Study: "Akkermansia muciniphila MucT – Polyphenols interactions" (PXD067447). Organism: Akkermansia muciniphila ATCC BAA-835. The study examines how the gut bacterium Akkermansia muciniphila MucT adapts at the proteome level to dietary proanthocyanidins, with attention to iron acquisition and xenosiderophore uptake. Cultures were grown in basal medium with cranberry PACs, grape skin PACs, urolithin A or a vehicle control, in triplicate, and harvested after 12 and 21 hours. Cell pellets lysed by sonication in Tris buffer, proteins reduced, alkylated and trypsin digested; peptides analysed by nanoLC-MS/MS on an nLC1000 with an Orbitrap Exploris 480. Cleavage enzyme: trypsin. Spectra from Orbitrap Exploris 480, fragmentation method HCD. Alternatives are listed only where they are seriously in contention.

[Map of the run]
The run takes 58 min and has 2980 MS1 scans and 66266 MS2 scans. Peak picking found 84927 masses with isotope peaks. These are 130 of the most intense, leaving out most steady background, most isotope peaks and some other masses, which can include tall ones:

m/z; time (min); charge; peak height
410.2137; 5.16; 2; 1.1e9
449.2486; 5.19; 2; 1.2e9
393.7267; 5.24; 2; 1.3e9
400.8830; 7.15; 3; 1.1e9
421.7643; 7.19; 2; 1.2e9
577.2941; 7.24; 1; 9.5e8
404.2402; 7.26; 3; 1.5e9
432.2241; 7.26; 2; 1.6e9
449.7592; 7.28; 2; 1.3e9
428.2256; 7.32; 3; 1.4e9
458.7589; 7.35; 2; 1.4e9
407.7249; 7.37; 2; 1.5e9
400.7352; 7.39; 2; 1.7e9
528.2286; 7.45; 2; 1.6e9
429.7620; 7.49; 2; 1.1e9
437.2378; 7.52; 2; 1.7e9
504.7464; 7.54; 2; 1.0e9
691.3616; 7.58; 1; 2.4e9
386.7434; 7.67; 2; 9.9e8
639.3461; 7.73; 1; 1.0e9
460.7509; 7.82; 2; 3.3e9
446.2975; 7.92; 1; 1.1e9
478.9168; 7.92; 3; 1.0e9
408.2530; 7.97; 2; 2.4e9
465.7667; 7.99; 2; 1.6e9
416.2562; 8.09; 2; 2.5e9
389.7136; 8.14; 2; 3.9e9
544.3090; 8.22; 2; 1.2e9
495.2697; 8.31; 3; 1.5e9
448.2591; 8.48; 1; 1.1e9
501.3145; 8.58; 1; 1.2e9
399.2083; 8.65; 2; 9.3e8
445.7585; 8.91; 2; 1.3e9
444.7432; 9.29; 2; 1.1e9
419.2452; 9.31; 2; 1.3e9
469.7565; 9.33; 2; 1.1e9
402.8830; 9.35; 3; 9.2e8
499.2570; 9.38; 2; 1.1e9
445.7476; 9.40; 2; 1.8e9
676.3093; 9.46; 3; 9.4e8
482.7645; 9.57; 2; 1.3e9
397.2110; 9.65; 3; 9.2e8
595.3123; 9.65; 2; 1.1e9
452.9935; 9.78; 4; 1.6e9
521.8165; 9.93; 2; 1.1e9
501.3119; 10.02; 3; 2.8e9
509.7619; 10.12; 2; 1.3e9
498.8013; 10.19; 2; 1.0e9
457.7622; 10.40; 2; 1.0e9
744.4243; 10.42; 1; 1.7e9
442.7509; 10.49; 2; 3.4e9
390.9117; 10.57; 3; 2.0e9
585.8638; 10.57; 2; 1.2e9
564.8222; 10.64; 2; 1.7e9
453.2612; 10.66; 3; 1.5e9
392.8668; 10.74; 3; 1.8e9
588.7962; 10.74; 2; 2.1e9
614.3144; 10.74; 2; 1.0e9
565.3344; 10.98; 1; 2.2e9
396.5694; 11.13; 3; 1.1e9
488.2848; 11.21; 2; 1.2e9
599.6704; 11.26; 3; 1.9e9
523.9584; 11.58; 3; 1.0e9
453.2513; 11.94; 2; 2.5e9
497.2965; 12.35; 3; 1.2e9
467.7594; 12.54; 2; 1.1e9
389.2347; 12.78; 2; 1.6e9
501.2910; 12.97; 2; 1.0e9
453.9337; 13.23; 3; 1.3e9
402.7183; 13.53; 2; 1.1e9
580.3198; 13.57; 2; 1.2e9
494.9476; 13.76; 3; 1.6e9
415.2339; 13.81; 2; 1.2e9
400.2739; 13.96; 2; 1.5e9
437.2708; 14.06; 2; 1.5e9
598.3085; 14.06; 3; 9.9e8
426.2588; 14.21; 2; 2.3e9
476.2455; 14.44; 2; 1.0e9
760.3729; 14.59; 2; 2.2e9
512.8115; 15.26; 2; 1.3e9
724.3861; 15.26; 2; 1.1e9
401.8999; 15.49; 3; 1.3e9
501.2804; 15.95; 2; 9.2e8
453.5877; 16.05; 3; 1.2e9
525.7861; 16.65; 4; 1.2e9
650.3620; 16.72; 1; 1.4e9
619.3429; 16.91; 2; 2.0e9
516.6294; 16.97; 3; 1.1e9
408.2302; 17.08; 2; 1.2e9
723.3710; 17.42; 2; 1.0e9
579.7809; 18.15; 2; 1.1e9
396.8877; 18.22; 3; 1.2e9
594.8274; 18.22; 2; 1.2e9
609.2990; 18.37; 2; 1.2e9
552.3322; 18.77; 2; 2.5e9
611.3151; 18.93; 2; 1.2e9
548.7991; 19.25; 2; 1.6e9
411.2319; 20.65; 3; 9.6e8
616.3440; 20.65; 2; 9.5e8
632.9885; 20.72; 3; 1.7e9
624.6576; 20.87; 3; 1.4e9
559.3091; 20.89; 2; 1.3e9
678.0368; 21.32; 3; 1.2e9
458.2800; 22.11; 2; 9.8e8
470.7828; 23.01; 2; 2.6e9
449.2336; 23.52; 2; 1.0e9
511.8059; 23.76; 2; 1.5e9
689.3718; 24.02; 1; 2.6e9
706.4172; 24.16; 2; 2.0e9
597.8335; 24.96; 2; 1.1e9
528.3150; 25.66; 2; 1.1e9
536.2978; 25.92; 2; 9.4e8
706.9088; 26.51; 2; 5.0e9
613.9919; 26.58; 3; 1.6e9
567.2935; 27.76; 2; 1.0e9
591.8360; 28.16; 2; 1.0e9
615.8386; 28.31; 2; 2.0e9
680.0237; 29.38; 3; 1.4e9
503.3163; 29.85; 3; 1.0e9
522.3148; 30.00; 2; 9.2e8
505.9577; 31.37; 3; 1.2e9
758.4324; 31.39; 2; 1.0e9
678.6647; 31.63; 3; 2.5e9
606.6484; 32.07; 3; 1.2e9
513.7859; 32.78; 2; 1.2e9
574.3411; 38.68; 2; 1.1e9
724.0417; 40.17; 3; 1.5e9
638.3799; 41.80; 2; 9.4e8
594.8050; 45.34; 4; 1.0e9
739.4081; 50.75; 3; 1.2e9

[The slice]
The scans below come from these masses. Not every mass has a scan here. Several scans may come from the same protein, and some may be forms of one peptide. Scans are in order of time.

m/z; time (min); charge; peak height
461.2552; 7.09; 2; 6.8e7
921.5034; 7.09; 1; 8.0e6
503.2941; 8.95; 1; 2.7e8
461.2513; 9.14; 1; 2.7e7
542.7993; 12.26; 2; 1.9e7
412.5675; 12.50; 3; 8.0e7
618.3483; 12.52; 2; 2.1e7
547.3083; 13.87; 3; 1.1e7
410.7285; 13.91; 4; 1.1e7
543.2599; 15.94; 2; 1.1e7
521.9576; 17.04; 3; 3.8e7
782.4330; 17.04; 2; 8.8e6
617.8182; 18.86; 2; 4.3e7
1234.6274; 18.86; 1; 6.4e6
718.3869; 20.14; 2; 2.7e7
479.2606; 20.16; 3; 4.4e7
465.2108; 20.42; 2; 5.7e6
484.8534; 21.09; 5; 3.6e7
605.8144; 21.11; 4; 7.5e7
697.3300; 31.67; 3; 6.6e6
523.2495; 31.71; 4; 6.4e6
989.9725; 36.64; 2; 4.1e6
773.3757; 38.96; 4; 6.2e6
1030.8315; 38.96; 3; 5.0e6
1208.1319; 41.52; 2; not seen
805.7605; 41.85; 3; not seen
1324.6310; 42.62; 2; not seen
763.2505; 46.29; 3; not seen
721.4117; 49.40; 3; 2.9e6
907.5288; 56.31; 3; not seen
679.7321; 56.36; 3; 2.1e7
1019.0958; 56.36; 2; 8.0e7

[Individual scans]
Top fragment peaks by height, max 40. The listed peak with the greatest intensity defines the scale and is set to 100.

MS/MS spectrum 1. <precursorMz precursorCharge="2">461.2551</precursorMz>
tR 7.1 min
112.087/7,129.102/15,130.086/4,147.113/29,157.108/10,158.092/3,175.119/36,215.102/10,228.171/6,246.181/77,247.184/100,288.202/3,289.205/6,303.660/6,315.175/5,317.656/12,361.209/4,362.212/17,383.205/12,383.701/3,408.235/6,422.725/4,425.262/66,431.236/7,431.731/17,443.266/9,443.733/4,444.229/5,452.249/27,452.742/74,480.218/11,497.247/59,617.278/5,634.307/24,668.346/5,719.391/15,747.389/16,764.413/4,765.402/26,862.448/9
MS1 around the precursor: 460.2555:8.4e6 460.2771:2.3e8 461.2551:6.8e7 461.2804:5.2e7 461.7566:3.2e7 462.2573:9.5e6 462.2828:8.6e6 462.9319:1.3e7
Peptide: RPQDHIR
Chance of being right: 99%
Also possible: none close
From: Aconitate hydratase (Amuc_0904, B2UQK1)
Peak assignments:
  112.087 imm(R-NH3)
  157.108 y1-H2O
  158.092 y1-NH3
  175.119 y1
  288.202 y2
  317.656 b5++
  383.205 y6++
  408.235 y3-NH3
  425.262 y3
  452.249 parent-H2O++
  452.742 parent-NH3++
  480.218 b4-NH3
  497.247 b4
  617.278 b5-NH3
  634.307 b5
  668.346 y5
  719.391 a6
  747.389 b6
  765.402 y6

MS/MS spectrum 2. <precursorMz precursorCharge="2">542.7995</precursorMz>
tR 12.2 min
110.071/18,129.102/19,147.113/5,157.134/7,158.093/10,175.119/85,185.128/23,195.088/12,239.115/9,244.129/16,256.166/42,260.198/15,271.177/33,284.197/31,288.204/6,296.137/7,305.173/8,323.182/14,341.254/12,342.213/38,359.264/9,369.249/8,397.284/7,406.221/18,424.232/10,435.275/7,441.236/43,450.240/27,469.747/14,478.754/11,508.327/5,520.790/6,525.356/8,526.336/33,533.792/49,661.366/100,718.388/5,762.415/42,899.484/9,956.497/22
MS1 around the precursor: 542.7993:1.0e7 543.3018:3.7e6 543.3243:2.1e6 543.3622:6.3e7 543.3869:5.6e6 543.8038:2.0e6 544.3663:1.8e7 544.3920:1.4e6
Peptide: KGHTPEFLR
Chance of being right: 99%
Also possible: none close
From: Asparagine--tRNA ligase (asnS, B2UPZ1)
Peak assignments:
  110.071 imm(H)
  158.093 y1-NH3
  175.119 y1
  195.088 int. GH
  239.115 int. HT
  271.177 y2-NH3
  288.204 y2
  296.137 int. GHT
  305.173 b3-H2O
  323.182 b3
  406.221 b4-H2O
  424.232 b4
  435.275 y3
  441.236 y7-H2O++
  450.240 y7++
  469.747 y8-H2O++
  478.754 y8++
  533.792 parent-H2O++
  661.366 y5
  762.415 y6
  899.484 y7
  956.497 y8

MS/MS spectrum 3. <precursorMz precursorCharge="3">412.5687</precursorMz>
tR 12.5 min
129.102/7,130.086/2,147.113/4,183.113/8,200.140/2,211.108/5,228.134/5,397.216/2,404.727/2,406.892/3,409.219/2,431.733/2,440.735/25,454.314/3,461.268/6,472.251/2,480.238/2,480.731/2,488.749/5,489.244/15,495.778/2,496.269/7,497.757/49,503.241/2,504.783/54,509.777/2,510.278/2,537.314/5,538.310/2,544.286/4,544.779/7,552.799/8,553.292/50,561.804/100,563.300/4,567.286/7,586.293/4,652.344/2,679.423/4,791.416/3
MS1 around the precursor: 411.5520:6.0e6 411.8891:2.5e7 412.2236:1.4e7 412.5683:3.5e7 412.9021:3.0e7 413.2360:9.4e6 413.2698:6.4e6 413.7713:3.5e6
Peptide: LNSIRDSFRK
Chance of being right: 99%
Also possible: none close
From: Aconitate hydratase (Amuc_0904, B2UQK1)
Peak assignments:
  129.102 y1-H2O
  130.086 y1-NH3
  147.113 y1
  200.140 a2
  211.108 b2-NH3
  228.134 b2
  404.727 y6++
  406.892 parent-NH3+++
  461.268 y7++
  472.251 int. SIRD
  495.778 y8-H2O++
  496.269 y8-NH3++
  504.783 y8++
  537.314 y4
  552.799 y9-H2O++
  553.292 y9-NH3++
  561.804 y9++
  652.344 y5
  791.416 y6-NH3

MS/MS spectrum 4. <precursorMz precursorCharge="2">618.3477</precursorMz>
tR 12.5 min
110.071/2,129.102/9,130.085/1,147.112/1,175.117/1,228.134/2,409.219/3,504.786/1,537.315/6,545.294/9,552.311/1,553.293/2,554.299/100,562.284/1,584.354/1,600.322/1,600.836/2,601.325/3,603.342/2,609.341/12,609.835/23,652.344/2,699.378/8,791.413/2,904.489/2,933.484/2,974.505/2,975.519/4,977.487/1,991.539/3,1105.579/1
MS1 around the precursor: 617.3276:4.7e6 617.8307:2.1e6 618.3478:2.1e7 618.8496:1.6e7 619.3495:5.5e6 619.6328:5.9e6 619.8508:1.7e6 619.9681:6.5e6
The same neutral mass as scan 3, in a different charge state and at about the same time. The peaks in common include scan 3's b2, y1, y4, y5 and y8++.
Peptide: LNSIRDSFRK
Chance of being right: 99%
Also possible: none close
From: Aconitate hydratase (Amuc_0904, B2UQK1)
Peak assignments:
  129.102 y1-H2O
  130.085 y1-NH3
  147.112 y1
  228.134 b2
  504.786 y8++
  537.315 y4
  545.294 b9++
  553.293 y9-NH3++
  584.354 b5
  609.341 parent-H2O++
  609.835 parent-NH3++
  652.344 y5
  699.378 b6
  791.413 y6-NH3
  904.489 y7-NH3
  933.484 b8
  991.539 y8-NH3
  1105.579 y9-NH3

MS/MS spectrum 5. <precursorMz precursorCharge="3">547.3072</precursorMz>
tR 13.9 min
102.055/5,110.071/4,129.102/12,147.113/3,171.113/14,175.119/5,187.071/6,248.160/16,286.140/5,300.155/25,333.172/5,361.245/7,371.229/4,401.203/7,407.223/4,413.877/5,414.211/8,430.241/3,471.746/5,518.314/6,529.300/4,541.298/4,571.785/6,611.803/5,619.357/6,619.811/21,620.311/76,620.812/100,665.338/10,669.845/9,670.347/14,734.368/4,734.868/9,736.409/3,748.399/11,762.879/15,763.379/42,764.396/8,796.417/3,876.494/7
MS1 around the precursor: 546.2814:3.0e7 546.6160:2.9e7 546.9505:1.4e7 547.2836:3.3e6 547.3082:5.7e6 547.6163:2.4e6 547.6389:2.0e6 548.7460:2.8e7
Peptide: ERLEHVKETPFVR
Chance of being right: 90%
Also possible: none close
From: Asparagine--tRNA ligase (asnS, B2UPZ1)
Peak assignments:
  102.055 a1
  110.071 imm(H)
  175.119 y1
  333.172 b5++
  430.241 y7-NH3++
  518.314 y4
  541.298 parent-H2O+++
  619.357 y5
  665.338 b5
  748.399 y6
  876.494 y7

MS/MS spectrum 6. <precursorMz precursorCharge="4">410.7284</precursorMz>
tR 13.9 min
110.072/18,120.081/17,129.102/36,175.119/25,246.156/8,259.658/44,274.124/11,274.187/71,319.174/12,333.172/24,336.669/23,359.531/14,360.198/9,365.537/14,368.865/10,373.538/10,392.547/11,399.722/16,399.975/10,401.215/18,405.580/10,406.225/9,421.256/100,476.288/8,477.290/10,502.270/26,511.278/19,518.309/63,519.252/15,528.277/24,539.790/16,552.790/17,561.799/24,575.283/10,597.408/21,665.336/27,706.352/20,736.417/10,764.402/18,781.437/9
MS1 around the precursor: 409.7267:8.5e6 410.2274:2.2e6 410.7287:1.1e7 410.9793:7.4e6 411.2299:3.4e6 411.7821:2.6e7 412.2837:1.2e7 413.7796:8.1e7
The same neutral mass as scan 5, in a different charge state and at about the same time. The peaks in common include that scan's b5, b5++, y1 and y4.
Peptide: ERLEHVKETPFVR
Chance of being right: 99%
Also possible: none close
From: Asparagine--tRNA ligase (asnS, B2UPZ1)
Peak assignments:
  110.072 imm(H)
  120.081 imm(F)
  175.119 y1
  259.658 y4++
  274.187 y2
  333.172 b5++
  406.225 parent-H2O++++
  421.256 y3
  502.270 b8-H2O++
  511.278 b8++
  518.309 y4
  528.277 b4
  552.790 b9-H2O++
  561.799 b9++
  665.336 b5
  764.402 b6

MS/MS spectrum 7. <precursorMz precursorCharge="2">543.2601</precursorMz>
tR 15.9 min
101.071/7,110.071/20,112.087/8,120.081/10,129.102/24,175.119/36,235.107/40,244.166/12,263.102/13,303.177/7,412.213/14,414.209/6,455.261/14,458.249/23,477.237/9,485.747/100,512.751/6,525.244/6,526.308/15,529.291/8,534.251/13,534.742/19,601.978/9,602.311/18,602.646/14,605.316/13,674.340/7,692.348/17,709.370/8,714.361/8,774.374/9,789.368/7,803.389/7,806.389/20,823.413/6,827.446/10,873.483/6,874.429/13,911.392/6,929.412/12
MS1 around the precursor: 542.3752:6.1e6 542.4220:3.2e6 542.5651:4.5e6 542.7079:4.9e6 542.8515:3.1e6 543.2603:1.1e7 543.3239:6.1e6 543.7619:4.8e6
Peptide: DFNSFGSRR
Chance of being right: 99%
Also possible: none close
From: Aconitate hydratase (Amuc_0904, B2UQK1)
Peak assignments:
  112.087 imm(R-NH3)
  120.081 imm(F)
  175.119 y1
  235.107 a2
  263.102 b2
  412.213 y7++
  458.249 y4-NH3
  477.237 y8-NH3++
  485.747 y8++
  534.251 parent-H2O++
  534.742 parent-NH3++
  605.316 y5-NH3
  692.348 y6-NH3
  709.370 y6
  806.389 y7-NH3
  823.413 y7
  911.392 b8

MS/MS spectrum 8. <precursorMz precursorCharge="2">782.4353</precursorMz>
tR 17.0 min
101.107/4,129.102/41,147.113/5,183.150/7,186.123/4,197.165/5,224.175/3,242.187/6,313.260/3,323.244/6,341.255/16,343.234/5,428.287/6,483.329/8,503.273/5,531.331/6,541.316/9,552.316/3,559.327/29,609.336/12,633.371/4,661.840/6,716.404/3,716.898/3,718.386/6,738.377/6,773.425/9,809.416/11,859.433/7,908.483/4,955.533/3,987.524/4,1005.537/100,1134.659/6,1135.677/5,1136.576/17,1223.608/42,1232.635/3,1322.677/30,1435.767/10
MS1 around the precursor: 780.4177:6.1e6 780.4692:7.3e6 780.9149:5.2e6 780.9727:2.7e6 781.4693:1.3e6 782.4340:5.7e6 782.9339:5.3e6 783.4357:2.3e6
Peptide: KLVSMPVAEGGYGKK
Chance of being right: 99%
Also possible: none close
From: Aconitate hydratase (Amuc_0904, B2UQK1)
Peak assignments:
  101.107 a1
  129.102 y1-H2O
  147.113 y1
  186.123 int. GK
  224.175 b2-H2O
  242.187 b2
  313.260 a3
  323.244 b3-H2O
  341.255 b3
  428.287 b4
  503.273 y10++
  531.331 a5
  541.316 b5-H2O
  552.316 y5
  559.327 b5
  609.336 y6
  661.840 y13++
  718.386 y14++
  738.377 y7
  773.425 parent-H2O++
  809.416 y8
  908.483 y9
  955.533 b9
  987.524 y10-H2O
  1005.537 y10
  1136.576 y11
  1223.608 y12
  1232.635 b12
  1322.677 y13
  1435.767 y14

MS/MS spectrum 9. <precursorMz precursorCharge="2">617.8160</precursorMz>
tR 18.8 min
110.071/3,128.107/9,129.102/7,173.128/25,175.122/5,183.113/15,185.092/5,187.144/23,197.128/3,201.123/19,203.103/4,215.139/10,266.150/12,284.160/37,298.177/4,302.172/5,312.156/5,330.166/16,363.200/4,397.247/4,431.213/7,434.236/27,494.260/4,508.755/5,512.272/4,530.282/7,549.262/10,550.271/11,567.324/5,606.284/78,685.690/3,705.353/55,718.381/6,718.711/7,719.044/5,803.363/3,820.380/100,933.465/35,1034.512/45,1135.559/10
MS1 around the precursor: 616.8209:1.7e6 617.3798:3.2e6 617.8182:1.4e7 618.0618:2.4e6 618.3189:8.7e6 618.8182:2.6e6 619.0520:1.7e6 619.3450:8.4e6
Peptide: VTTLDVGDATSR
Chance of being right: 99%
Also possible: none close
From: Asparagine--tRNA ligase (asnS, B2UPZ1)
Peak assignments:
  173.128 a2
  183.113 b2-H2O
  185.092 int. TT-H2O
  187.144 int. TL-CO
  197.128 int. TL-H2O
  201.123 b2
  203.103 int. TT
  215.139 int. TL
  284.160 b3-H2O
  302.172 b3
  312.156 int. TLD-H2O
  330.166 int. TLD
  363.200 y3
  397.247 b4-H2O
  431.213 int. TTLD
  434.236 y4
  508.755 y10-H2O++
  512.272 b5-H2O
  530.282 b5
  549.262 y5
  606.284 y6
  705.353 y7
  820.380 y8
  933.465 y9
  1034.512 y10
  1135.559 y11

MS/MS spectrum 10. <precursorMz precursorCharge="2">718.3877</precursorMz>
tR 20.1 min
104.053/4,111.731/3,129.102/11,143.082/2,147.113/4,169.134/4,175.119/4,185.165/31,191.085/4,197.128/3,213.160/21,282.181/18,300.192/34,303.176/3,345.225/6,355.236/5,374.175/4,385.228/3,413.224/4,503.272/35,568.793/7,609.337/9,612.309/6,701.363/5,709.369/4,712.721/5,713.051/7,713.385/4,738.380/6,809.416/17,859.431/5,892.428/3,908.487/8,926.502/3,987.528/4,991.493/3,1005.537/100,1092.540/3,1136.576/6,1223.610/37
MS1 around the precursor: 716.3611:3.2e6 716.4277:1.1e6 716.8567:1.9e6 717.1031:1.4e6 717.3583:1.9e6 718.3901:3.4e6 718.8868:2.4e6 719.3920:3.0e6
Relative to scan 8, the neutral mass is about 128.10 Da lighter. The peaks in common include that scan's y6, y7, y8, y9, y10, y10++, y11 and y12. Shifted by that mass: that scan's b3 to 213.160 (b2 here), b4 to 300.192 (b3 here).
Peptide: LVSMPVAEGGYGKK
Chance of being right: 99%
Also possible: none close
From: Aconitate hydratase (Amuc_0904, B2UQK1)
Peak assignments:
  104.053 imm(M)
  129.102 y1-H2O
  147.113 y1
  169.134 int. PV-CO
  185.165 a2
  197.128 int. PV
  213.160 b2
  282.181 b3-H2O
  300.192 b3
  413.224 b4-H2O
  503.272 y10++
  568.793 y11++
  609.337 y6
  612.309 y12++
  738.380 y7
  809.416 y8
  908.487 y9
  987.528 y10-H2O
  1005.537 y10
  1136.576 y11
  1223.610 y12

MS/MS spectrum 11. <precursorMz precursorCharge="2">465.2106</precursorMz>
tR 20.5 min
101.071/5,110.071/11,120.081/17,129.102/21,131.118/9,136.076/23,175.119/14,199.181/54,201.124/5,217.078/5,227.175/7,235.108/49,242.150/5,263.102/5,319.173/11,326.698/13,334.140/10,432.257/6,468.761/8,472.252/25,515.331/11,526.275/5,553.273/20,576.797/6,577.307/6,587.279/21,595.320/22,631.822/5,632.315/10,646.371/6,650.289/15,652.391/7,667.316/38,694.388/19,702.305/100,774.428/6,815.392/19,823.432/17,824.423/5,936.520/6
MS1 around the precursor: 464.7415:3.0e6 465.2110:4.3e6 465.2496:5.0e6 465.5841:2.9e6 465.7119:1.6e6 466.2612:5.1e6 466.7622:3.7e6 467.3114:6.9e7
Compared with scan 7, the neutral mass is about 156.10 Da lighter. Recurring here: scan 7's b2 and y1. Moved by the same mass: scan 7's y6 to 553.273 (y5 here), y7 to 667.316 (y6 here).
Peptide: DFNSFGSR
Chance of being right: 99%
Also possible: none close
From: Aconitate hydratase (Amuc_0904, B2UQK1)
Peak assignments:
  120.081 imm(F)
  175.119 y1
  235.108 a2
  263.102 b2
  319.173 y3
  553.273 y5
  650.289 y6-NH3
  667.316 y6
Looks chimeric with: LQTDLEVYKER/3 at m/z 465.25, with b2 242.150, y3 432.257, y4 595.320, y5 694.388, y6 823.432, y7 936.520

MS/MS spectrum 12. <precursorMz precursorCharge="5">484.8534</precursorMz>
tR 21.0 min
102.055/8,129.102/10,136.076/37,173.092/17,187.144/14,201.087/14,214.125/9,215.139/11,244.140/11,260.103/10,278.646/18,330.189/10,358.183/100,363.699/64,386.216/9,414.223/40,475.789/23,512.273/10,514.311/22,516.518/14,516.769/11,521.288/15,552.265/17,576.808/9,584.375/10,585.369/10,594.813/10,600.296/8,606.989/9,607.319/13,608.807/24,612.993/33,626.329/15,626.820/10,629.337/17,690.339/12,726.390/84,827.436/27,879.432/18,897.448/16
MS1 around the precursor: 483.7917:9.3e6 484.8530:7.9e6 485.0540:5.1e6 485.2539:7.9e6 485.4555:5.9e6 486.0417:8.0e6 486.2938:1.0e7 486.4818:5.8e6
Peptide: SRNPEAYRELYTITPDKNPR
Chance of being right: 99%
Also possible: none close
From: Aconitate hydratase (Amuc_0904, B2UQK1)
Peak assignments:
  102.055 imm(E)
  136.076 imm(Y)
  173.092 int. EA-CO
  187.144 int. TI-CO
  201.087 int. EA
  215.139 int. TI
  244.140 b2
  330.189 a3
  358.183 b3
  363.699 y6++
  386.216 y3
  414.223 y7++
  514.311 y4
  521.288 y9++
  552.265 b9++
  600.296 b10-NH3++
  608.807 b10++
  612.993 y15+++
  629.337 y5
  690.339 b11++
  726.390 y6
  827.436 y7

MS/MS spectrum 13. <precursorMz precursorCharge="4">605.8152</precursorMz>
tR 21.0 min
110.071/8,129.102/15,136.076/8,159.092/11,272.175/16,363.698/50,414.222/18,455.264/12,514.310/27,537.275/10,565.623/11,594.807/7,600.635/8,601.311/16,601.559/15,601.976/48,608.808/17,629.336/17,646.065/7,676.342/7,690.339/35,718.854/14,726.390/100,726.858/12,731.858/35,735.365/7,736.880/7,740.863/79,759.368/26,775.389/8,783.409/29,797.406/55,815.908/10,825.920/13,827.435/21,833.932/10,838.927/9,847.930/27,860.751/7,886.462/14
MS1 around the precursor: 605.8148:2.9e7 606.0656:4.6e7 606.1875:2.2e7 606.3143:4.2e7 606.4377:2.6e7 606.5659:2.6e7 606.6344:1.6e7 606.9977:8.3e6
The same neutral mass as scan 12, in a different charge state and at about the same time. Shared peaks include scan 12's b10++, b11++, y4, y5, y6, y6++, y7 and y7++.
Peptide: SRNPEAYRELYTITPDKNPR
Chance of being right: 90%
Also possible: none close
From: Aconitate hydratase (Amuc_0904, B2UQK1)
Peak assignments:
  136.076 imm(Y)
  272.175 y2
  363.698 y6++
  414.222 y7++
  514.310 y4
  565.623 b14+++
  601.311 parent-H2O++++
  601.559 parent-NH3++++
  608.808 b10++
  629.336 y5
  690.339 b11++
  726.390 y6
  731.858 b12-H2O++
  740.863 b12++
  797.406 b13++
  827.435 y7
  838.927 b14-H2O++
  847.930 b14++

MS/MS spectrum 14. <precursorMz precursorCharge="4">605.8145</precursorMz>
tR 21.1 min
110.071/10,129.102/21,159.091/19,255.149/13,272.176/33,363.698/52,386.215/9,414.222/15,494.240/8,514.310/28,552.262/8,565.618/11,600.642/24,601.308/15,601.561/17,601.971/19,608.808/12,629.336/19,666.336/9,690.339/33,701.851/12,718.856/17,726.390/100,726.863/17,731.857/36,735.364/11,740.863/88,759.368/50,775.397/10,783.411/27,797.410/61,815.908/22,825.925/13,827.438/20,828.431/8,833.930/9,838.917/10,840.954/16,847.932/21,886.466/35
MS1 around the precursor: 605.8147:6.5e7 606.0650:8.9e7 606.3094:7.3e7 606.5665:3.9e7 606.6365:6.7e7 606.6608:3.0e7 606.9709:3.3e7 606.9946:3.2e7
Same neutral mass as scan 12, in a different charge state and at about the same time. The peaks in common include that scan's b11++, y3, y4, y5, y6, y6++, y7 and y7++.
Peptide: SRNPEAYRELYTITPDKNPR
Chance of being right: 99%
Also possible: none close
From: Aconitate hydratase (Amuc_0904, B2UQK1)
Peak assignments:
  363.698 y6++
  386.215 y3
  414.222 y7++
  494.240 b12+++
  514.310 y4
  552.262 b9++
  565.618 b14+++
  601.308 parent-H2O++++
  601.561 parent-NH3++++
  608.808 b10++
  629.336 y5
  690.339 b11++
  726.390 y6
  731.857 b12-H2O++
  740.863 b12++
  797.410 b13++
  827.438 y7
  838.917 b14-H2O++
  847.932 b14++

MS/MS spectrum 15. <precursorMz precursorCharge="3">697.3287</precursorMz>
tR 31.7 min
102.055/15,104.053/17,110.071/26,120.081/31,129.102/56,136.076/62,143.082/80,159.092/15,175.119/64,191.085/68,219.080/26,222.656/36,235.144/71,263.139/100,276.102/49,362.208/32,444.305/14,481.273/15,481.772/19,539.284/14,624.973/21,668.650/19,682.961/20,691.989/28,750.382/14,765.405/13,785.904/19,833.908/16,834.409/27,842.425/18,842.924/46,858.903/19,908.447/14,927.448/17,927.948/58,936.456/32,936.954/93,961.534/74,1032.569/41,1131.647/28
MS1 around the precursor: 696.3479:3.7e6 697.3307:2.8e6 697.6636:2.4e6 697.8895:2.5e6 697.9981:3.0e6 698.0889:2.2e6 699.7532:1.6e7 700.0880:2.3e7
Peptide: SMGMNAEAYRWYADLRR
Chance of being right: 90%
Also possible: none close
From: Asparagine--tRNA ligase (asnS, B2UPZ1)
Peak assignments:
  102.055 imm(E)
  104.053 imm(M)
  136.076 imm(Y)
  159.092 imm(W)
  175.119 y1
  191.085 a2
  219.080 b2
  222.656 y3++
  276.102 b3
  444.305 y3
  833.908 y13-NH3++
  834.409 y13-NH3++ M+1
  842.425 y13++
  927.448 y15-H2O++
  927.948 y15-NH3++
  936.456 y15++
Looks chimeric with: VYVAPVNIDYIK/2 at m/z 697.39, with b2 263.139, b3 362.208, y8 961.534, y9 1032.569, y10 1131.647

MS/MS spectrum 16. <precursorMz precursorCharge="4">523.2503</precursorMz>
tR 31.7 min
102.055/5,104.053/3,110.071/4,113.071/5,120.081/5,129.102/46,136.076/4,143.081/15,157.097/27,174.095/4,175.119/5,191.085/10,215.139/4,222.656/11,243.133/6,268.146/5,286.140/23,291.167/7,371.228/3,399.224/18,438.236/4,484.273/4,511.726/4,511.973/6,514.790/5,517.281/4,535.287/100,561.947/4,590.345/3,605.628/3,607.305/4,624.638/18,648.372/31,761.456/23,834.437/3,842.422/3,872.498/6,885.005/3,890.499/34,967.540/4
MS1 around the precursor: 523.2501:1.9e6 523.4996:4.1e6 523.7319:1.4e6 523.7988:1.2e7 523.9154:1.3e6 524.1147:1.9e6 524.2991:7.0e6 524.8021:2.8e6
The same neutral mass as scan 15, at another charge and at about the same time. Recurring here: that scan's y1, y3++ and y13++.
Peptide: SMGMNAEAYRWYADLRR
Chance of being right: 90%
Also possible: none close
From: Asparagine--tRNA ligase (asnS, B2UPZ1)
Peak assignments:
  102.055 imm(E)
  104.053 imm(M)
  136.076 imm(Y)
  175.119 y1
  191.085 a2
  222.656 y3++
  561.947 y13+++
  605.628 y14+++
  624.638 y15+++
  842.422 y13++
Looks chimeric with: GVELIPFSGK/2 at m/z 523.80, with b2 157.097, b3 286.140, y3 291.167, b4 399.224, y4 438.236, y5 535.287, y6 648.372, y7 761.456, y8 890.499

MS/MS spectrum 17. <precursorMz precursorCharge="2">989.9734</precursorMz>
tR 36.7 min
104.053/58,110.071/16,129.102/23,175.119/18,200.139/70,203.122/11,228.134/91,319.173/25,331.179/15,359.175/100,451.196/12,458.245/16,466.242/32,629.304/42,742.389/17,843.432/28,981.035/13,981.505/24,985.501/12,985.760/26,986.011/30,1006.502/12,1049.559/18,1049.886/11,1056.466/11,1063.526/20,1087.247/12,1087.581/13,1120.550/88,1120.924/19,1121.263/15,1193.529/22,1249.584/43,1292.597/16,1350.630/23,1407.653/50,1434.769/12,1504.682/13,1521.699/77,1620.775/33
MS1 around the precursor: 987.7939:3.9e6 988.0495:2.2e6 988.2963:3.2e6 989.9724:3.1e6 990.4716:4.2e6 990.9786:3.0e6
Peptide: NLMVNGTEGGYTLYFGSR
Chance of being right: 99%
Also possible: none close
From: Aconitate hydratase (Amuc_0904, B2UQK1)
Peak assignments:
  104.053 imm(M)
  175.119 y1
  200.139 a2
  228.134 b2
  319.173 y3
  331.179 a3
  359.175 b3
  458.245 b4
  466.242 y4
  629.304 b6
  742.389 y6
  843.432 y7
  1006.502 y8
  1063.526 y9
  1120.550 y10
  1249.584 y11
  1350.630 b13
  1407.653 y13
  1504.682 y14-NH3
  1521.699 y14
  1620.775 y15

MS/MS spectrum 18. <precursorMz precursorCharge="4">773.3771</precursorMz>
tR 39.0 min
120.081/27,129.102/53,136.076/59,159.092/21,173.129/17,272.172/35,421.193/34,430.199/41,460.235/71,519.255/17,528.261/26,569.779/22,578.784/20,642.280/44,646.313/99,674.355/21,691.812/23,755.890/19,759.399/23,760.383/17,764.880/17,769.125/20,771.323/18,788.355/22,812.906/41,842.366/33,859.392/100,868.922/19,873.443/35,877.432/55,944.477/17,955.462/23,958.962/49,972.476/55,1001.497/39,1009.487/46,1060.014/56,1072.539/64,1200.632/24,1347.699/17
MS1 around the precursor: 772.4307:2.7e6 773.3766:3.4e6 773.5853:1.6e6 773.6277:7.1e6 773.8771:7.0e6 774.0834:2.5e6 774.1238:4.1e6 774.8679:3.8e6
Peptide: QTGRSEEAITTYENYFKAQNLWGMPR
Chance of being right: 99%
Also possible: none close
From: Aconitate hydratase (Amuc_0904, B2UQK1)
Peak assignments:
  120.081 imm(F)
  136.076 imm(Y)
  159.092 imm(W)
  272.172 y2
  421.193 b8-H2O++
  430.199 b8++
  460.235 y4
  528.261 b10-H2O++
  578.784 b11-H2O++
  642.280 b6-NH3
  646.313 y5
  674.355 y11++
  755.890 y12++
  759.399 y6
  769.125 parent-NH3++++
  771.323 b7-NH3
  788.355 b7
  812.906 y13++
  842.366 b8-NH3
  859.392 b8
  868.922 y14-NH3++
  873.443 y7
  877.432 y14++
  944.477 a9
  958.962 y15++
  972.476 b9
  1001.497 y8
  1009.487 y16++
  1060.014 y17++
  1072.539 y9
  1200.632 y10
  1347.699 y11

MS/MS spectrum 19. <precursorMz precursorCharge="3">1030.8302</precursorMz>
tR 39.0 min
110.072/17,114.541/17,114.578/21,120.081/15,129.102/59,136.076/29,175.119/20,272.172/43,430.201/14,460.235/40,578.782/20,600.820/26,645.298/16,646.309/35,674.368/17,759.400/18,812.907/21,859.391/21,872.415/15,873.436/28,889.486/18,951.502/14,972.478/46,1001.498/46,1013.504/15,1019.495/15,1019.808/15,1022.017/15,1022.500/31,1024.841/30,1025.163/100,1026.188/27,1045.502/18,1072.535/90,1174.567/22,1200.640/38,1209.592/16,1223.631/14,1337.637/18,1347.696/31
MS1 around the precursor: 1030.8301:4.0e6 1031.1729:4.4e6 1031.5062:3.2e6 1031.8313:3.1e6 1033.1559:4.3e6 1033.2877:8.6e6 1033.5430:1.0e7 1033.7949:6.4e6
The same neutral mass as scan 18, in a different charge state and at about the same time. Recurring here: that scan's y5, y6, y7, y8, y9, y10, y11 and y13++.
Peptide: QTGRSEEAITTYENYFKAQNLWGMPR
Chance of being right: 99%
Also possible: none close
From: Aconitate hydratase (Amuc_0904, B2UQK1)
Peak assignments:
  120.081 imm(F)
  136.076 imm(Y)
  175.119 y1
  272.172 y2
  430.201 b8++
  460.235 y4
  578.782 b11-H2O++
  600.820 y10++
  646.309 y5
  759.400 y6
  812.907 y13++
  859.391 b8
  873.436 y7
  972.478 b9
  1001.498 y8
  1024.841 parent-H2O+++
  1025.163 parent-NH3+++
  1045.502 b18++
  1072.535 y9
  1174.567 b11
  1200.640 y10
  1337.637 b12
  1347.696 y11

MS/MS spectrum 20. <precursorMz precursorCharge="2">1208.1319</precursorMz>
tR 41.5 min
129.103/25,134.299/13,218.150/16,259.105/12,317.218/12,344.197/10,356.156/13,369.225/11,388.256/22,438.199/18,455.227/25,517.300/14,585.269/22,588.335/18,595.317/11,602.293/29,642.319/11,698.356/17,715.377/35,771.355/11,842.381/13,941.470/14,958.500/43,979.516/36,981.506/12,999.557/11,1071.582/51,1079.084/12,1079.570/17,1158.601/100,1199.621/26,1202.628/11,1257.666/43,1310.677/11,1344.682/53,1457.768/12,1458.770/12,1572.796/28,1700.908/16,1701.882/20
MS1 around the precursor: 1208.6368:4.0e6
Peptide: SGNPVFLKDIWPSSGEIAEAVAK
Chance of being right: 50%
Also possible: SGNPVFLKDLWPSSGEIAEAVAK, 50%
I/L variants: identical fragment masses.
From: Aconitate hydratase (Amuc_0904, B2UQK1)
Peak assignments (best match):
  129.103 y1-H2O
  218.150 y2
  259.105 b3
  317.218 y3
  344.197 int. PVF
  356.156 b4
  388.256 y4
  438.199 b5-NH3
  455.227 b5
  517.300 y5
  585.269 b6-NH3
  588.335 y6
  602.293 b6
  698.356 b7-NH3
  715.377 b7
  941.470 b9-NH3
  958.500 b9
  1071.582 b10
  1079.084 y20++
  1158.601 y12
  1199.621 parent-NH3++
  1257.666 b11
  1344.682 y13
  1457.768 y14
  1458.770 y14 M+1
  1572.796 y15
  1700.908 y16

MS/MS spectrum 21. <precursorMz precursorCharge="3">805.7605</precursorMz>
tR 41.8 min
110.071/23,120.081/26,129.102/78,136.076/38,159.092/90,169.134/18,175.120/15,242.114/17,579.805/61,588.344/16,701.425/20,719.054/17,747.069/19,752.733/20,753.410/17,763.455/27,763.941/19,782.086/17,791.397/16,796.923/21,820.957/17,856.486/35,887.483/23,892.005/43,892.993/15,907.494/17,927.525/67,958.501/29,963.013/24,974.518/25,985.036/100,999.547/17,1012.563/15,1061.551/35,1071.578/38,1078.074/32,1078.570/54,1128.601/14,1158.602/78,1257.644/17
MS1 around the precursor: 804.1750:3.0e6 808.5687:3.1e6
Peptide: SGNPVFLKDIWPSSGEIAEAVAK
Chance of being right: 45%
Also possible: SGNPVFLKDLWPSSGEIAEAVAK, 45%
I/L variants: identical fragment masses.
From: Aconitate hydratase (Amuc_0904, B2UQK1)
Peak assignments (best match):
  120.081 imm(F)
  129.102 y1-H2O
  159.092 imm(W)
  579.805 y12++
  588.344 y6
  701.425 y7
  887.483 y9
  907.494 y17++
  958.501 b9
  974.518 y10
  1061.551 y11
  1071.578 b10
  1158.602 y12
  1257.644 b11

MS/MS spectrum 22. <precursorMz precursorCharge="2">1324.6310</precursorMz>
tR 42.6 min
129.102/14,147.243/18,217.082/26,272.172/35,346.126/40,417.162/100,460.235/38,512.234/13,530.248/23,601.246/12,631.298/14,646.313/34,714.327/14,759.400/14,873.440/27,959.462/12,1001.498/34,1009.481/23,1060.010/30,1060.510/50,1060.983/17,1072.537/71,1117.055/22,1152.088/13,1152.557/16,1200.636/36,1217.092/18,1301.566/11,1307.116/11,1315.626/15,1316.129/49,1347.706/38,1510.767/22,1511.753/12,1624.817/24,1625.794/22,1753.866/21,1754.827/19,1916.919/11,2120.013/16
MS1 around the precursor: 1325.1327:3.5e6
Against scan 19, the neutral mass is about 442.22 Da lighter. Shared peaks include that scan's y4, y5, y6, y7, y8, y9, y10 and y11. Moved by the same mass: that scan's b8 to 417.162 (b4 here), b9 to 530.248 (b5 here).
Peptide: SEEAITTYENYFKAQNLWGMPR
Chance of being right: 99%
Also possible: none close
From: Aconitate hydratase (Amuc_0904, B2UQK1)
Peak assignments:
  217.082 b2
  272.172 y2
  346.126 b3
  417.162 b4
  460.235 y4
  512.234 b5-H2O
  530.248 b5
  631.298 b6
  646.313 y5
  714.327 b7-H2O
  759.400 y6
  873.440 y7
  1001.498 y8
  1009.481 y16++
  1060.010 y17++
  1060.510 y17++ M+1
  1072.537 y9
  1152.088 y19++
  1200.636 y10
  1301.566 b11
  1315.626 parent-H2O++
  1316.129 parent-NH3++
  1347.706 y11
  1510.767 y12
  1624.817 y13
  1753.866 y14
  1916.919 y15

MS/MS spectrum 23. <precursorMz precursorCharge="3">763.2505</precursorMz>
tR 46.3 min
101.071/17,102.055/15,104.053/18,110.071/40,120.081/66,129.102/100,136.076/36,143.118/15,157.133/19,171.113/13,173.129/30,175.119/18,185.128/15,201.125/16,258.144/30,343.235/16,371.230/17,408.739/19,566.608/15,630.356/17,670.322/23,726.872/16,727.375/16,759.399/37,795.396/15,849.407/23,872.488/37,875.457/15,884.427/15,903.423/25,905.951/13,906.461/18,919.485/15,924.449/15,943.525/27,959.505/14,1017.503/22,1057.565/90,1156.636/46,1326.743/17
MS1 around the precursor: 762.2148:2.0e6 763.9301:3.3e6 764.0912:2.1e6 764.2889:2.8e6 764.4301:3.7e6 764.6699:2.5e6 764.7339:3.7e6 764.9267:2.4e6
Peptide: unidentified
A peptide near this m/z would explain some peaks: SLGLVNAIELVENR/2 at m/z 763.94, with y1 175.119, b2 201.125, b3 258.144, b4 371.230, y5 630.356, y6 759.399, y7 872.488, y8 943.525, y9 1057.565, y10 1156.636, y12 1326.743

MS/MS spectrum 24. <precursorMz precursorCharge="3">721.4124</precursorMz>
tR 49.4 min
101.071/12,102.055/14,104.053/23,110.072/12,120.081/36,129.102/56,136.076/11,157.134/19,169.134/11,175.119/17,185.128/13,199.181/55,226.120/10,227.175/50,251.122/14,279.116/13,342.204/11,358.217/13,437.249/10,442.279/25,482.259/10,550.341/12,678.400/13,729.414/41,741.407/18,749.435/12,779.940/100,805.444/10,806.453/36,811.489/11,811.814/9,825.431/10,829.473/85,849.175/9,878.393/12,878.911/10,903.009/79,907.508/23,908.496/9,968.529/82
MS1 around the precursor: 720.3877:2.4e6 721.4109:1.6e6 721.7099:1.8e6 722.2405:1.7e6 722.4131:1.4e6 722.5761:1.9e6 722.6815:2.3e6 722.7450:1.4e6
Peptide: LLMFVTGVTNIRDVLPFAR
Chance of being right: 90%
Also possible: none close
From: Asparagine--tRNA ligase (asnS, B2UPZ1)
Peak assignments:
  104.053 imm(M)
  120.081 imm(F)
  175.119 y1
  199.181 a2
  227.175 b2
  251.122 int. MF-CO
  279.116 int. MF
  358.217 b3
  729.414 y13++
  779.940 y14++
  829.473 y15++
  903.009 y16++
  968.529 y17++

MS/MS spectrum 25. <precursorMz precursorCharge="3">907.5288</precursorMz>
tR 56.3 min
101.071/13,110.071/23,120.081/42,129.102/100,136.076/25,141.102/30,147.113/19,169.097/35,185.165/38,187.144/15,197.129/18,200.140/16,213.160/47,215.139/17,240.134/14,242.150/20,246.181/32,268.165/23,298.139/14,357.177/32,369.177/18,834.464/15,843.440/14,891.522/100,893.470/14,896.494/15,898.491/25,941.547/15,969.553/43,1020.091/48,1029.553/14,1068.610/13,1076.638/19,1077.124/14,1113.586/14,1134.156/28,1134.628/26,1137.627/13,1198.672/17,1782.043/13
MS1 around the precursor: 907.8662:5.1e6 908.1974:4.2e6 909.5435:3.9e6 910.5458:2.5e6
Peptide: IVLQDLTGVPLLVDLAAMRSAVAGLGK
Chance of being right: 90%
Also possible: none close
From: Aconitate hydratase (Amuc_0904, B2UQK1)
Peak assignments:
  101.071 imm(Q)
  129.102 y1-H2O
  147.113 y1
  185.165 a2
  213.160 b2
  242.150 int. AVA
  357.177 int. LQD
  891.522 y18++
  969.553 y20++
  1020.091 y21++
  1076.638 y22++
  1134.156 y23++
  1782.043 y18

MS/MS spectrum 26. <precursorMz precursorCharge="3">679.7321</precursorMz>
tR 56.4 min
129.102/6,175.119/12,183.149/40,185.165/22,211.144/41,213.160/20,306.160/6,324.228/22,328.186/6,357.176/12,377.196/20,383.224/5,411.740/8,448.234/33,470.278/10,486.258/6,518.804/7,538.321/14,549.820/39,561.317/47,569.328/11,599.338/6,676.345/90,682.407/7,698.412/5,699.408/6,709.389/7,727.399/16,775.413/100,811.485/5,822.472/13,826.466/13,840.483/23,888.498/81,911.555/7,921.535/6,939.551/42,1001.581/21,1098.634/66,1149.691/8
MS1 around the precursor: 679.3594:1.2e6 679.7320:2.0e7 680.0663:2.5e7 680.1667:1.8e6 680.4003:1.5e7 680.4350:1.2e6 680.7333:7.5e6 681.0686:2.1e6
Against scan 25, this peptide measures about 683.39 Da lighter. Shared peaks include scan 25's b2. Moved by the same mass, divided by the ion's charge: scan 25's y18 to 1098.634 (y10 here), y18++ to 549.820 (y10++ here).
Peptide: IVLQDLTGVPLLVDLAAMR
Chance of being right: 99%
Also possible: none close
From: Aconitate hydratase (Amuc_0904, B2UQK1)
Peak assignments:
  175.119 y1
  183.149 int. PL-CO
  185.165 a2
  211.144 int. PL
  213.160 b2
  306.160 y2
  324.228 int. PLL
  328.186 int. LVD
  357.176 int. LQD
  377.196 y3
  448.234 y4
  538.321 int. PLLVD
  549.820 y10++
  561.317 y5
  569.328 b5
  676.345 y6
  682.407 b6
  775.413 y7
  822.472 b8-H2O
  840.483 b8
  888.498 y8
  911.555 a9
  921.535 b9-H2O
  939.551 b9
  1001.581 y9
  1098.634 y10
  1149.691 b11

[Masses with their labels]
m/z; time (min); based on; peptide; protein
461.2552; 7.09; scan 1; RPQDHIR; Aconitate hydratase (B2UQK1)
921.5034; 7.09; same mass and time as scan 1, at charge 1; RPQDHIR; Aconitate hydratase (B2UQK1)
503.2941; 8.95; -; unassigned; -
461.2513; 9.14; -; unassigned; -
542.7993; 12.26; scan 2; KGHTPEFLR; asnS
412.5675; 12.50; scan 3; LNSIRDSFRK; Aconitate hydratase (B2UQK1)
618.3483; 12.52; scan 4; LNSIRDSFRK; Aconitate hydratase (B2UQK1)
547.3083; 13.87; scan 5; ERLEHVKETPFVR; asnS
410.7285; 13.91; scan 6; ERLEHVKETPFVR; asnS
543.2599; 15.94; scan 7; DFNSFGSRR; Aconitate hydratase (B2UQK1)
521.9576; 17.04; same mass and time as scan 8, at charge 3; KLVSMPVAEGGYGKK; Aconitate hydratase (B2UQK1)
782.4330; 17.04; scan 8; KLVSMPVAEGGYGKK; Aconitate hydratase (B2UQK1)
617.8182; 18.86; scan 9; VTTLDVGDATSR; asnS
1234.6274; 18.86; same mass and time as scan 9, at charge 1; VTTLDVGDATSR; asnS
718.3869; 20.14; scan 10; LVSMPVAEGGYGKK; Aconitate hydratase (B2UQK1)
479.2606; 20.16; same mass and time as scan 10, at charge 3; LVSMPVAEGGYGKK; Aconitate hydratase (B2UQK1)
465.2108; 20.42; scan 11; DFNSFGSR; Aconitate hydratase (B2UQK1)
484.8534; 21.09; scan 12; SRNPEAYRELYTITPDKNPR; Aconitate hydratase (B2UQK1)
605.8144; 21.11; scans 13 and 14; SRNPEAYRELYTITPDKNPR; Aconitate hydratase (B2UQK1)
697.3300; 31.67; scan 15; SMGMNAEAYRWYADLRR; asnS
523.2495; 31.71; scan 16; SMGMNAEAYRWYADLRR; asnS
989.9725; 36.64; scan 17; NLMVNGTEGGYTLYFGSR; Aconitate hydratase (B2UQK1)
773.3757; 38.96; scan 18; QTGRSEEAITTYENYFKAQNLWGMPR; Aconitate hydratase (B2UQK1)
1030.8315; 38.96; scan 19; QTGRSEEAITTYENYFKAQNLWGMPR; Aconitate hydratase (B2UQK1)
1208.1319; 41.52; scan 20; SGNPVFLKDIWPSSGEIAEAVAK (I or L uncertain); Aconitate hydratase (B2UQK1)
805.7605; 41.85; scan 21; SGNPVFLKDIWPSSGEIAEAVAK (I or L uncertain); Aconitate hydratase (B2UQK1)
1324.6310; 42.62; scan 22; SEEAITTYENYFKAQNLWGMPR; Aconitate hydratase (B2UQK1)
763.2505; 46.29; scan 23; unassigned; -
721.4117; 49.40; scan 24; LLMFVTGVTNIRDVLPFAR; asnS
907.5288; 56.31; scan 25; IVLQDLTGVPLLVDLAAMRSAVAGLGK; Aconitate hydratase (B2UQK1)
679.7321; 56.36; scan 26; IVLQDLTGVPLLVDLAAMR; Aconitate hydratase (B2UQK1)
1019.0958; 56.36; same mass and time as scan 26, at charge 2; IVLQDLTGVPLLVDLAAMR; Aconitate hydratase (B2UQK1)

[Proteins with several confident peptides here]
- Scans 1, 3, 4, 7, 8, 10, 11, 12, 13, 14, 17, 18, 19, 20, 21, 22, 25 and 26: 13 peptides of Aconitate hydratase (Amuc_0904, B2UQK1). These scans cover residues 84-110, 323-348, 374-404, 588-630, 713-721 and 739-756 of its 917 residues.
- Scans 2, 5, 6, 9, 15, 16 and 24: 5 peptides of Asparagine--tRNA ligase (asnS, B2UPZ1). These scans cover residues 109-117, 174-185, 288-300, 399-415 and 431-449 of its 456 residues.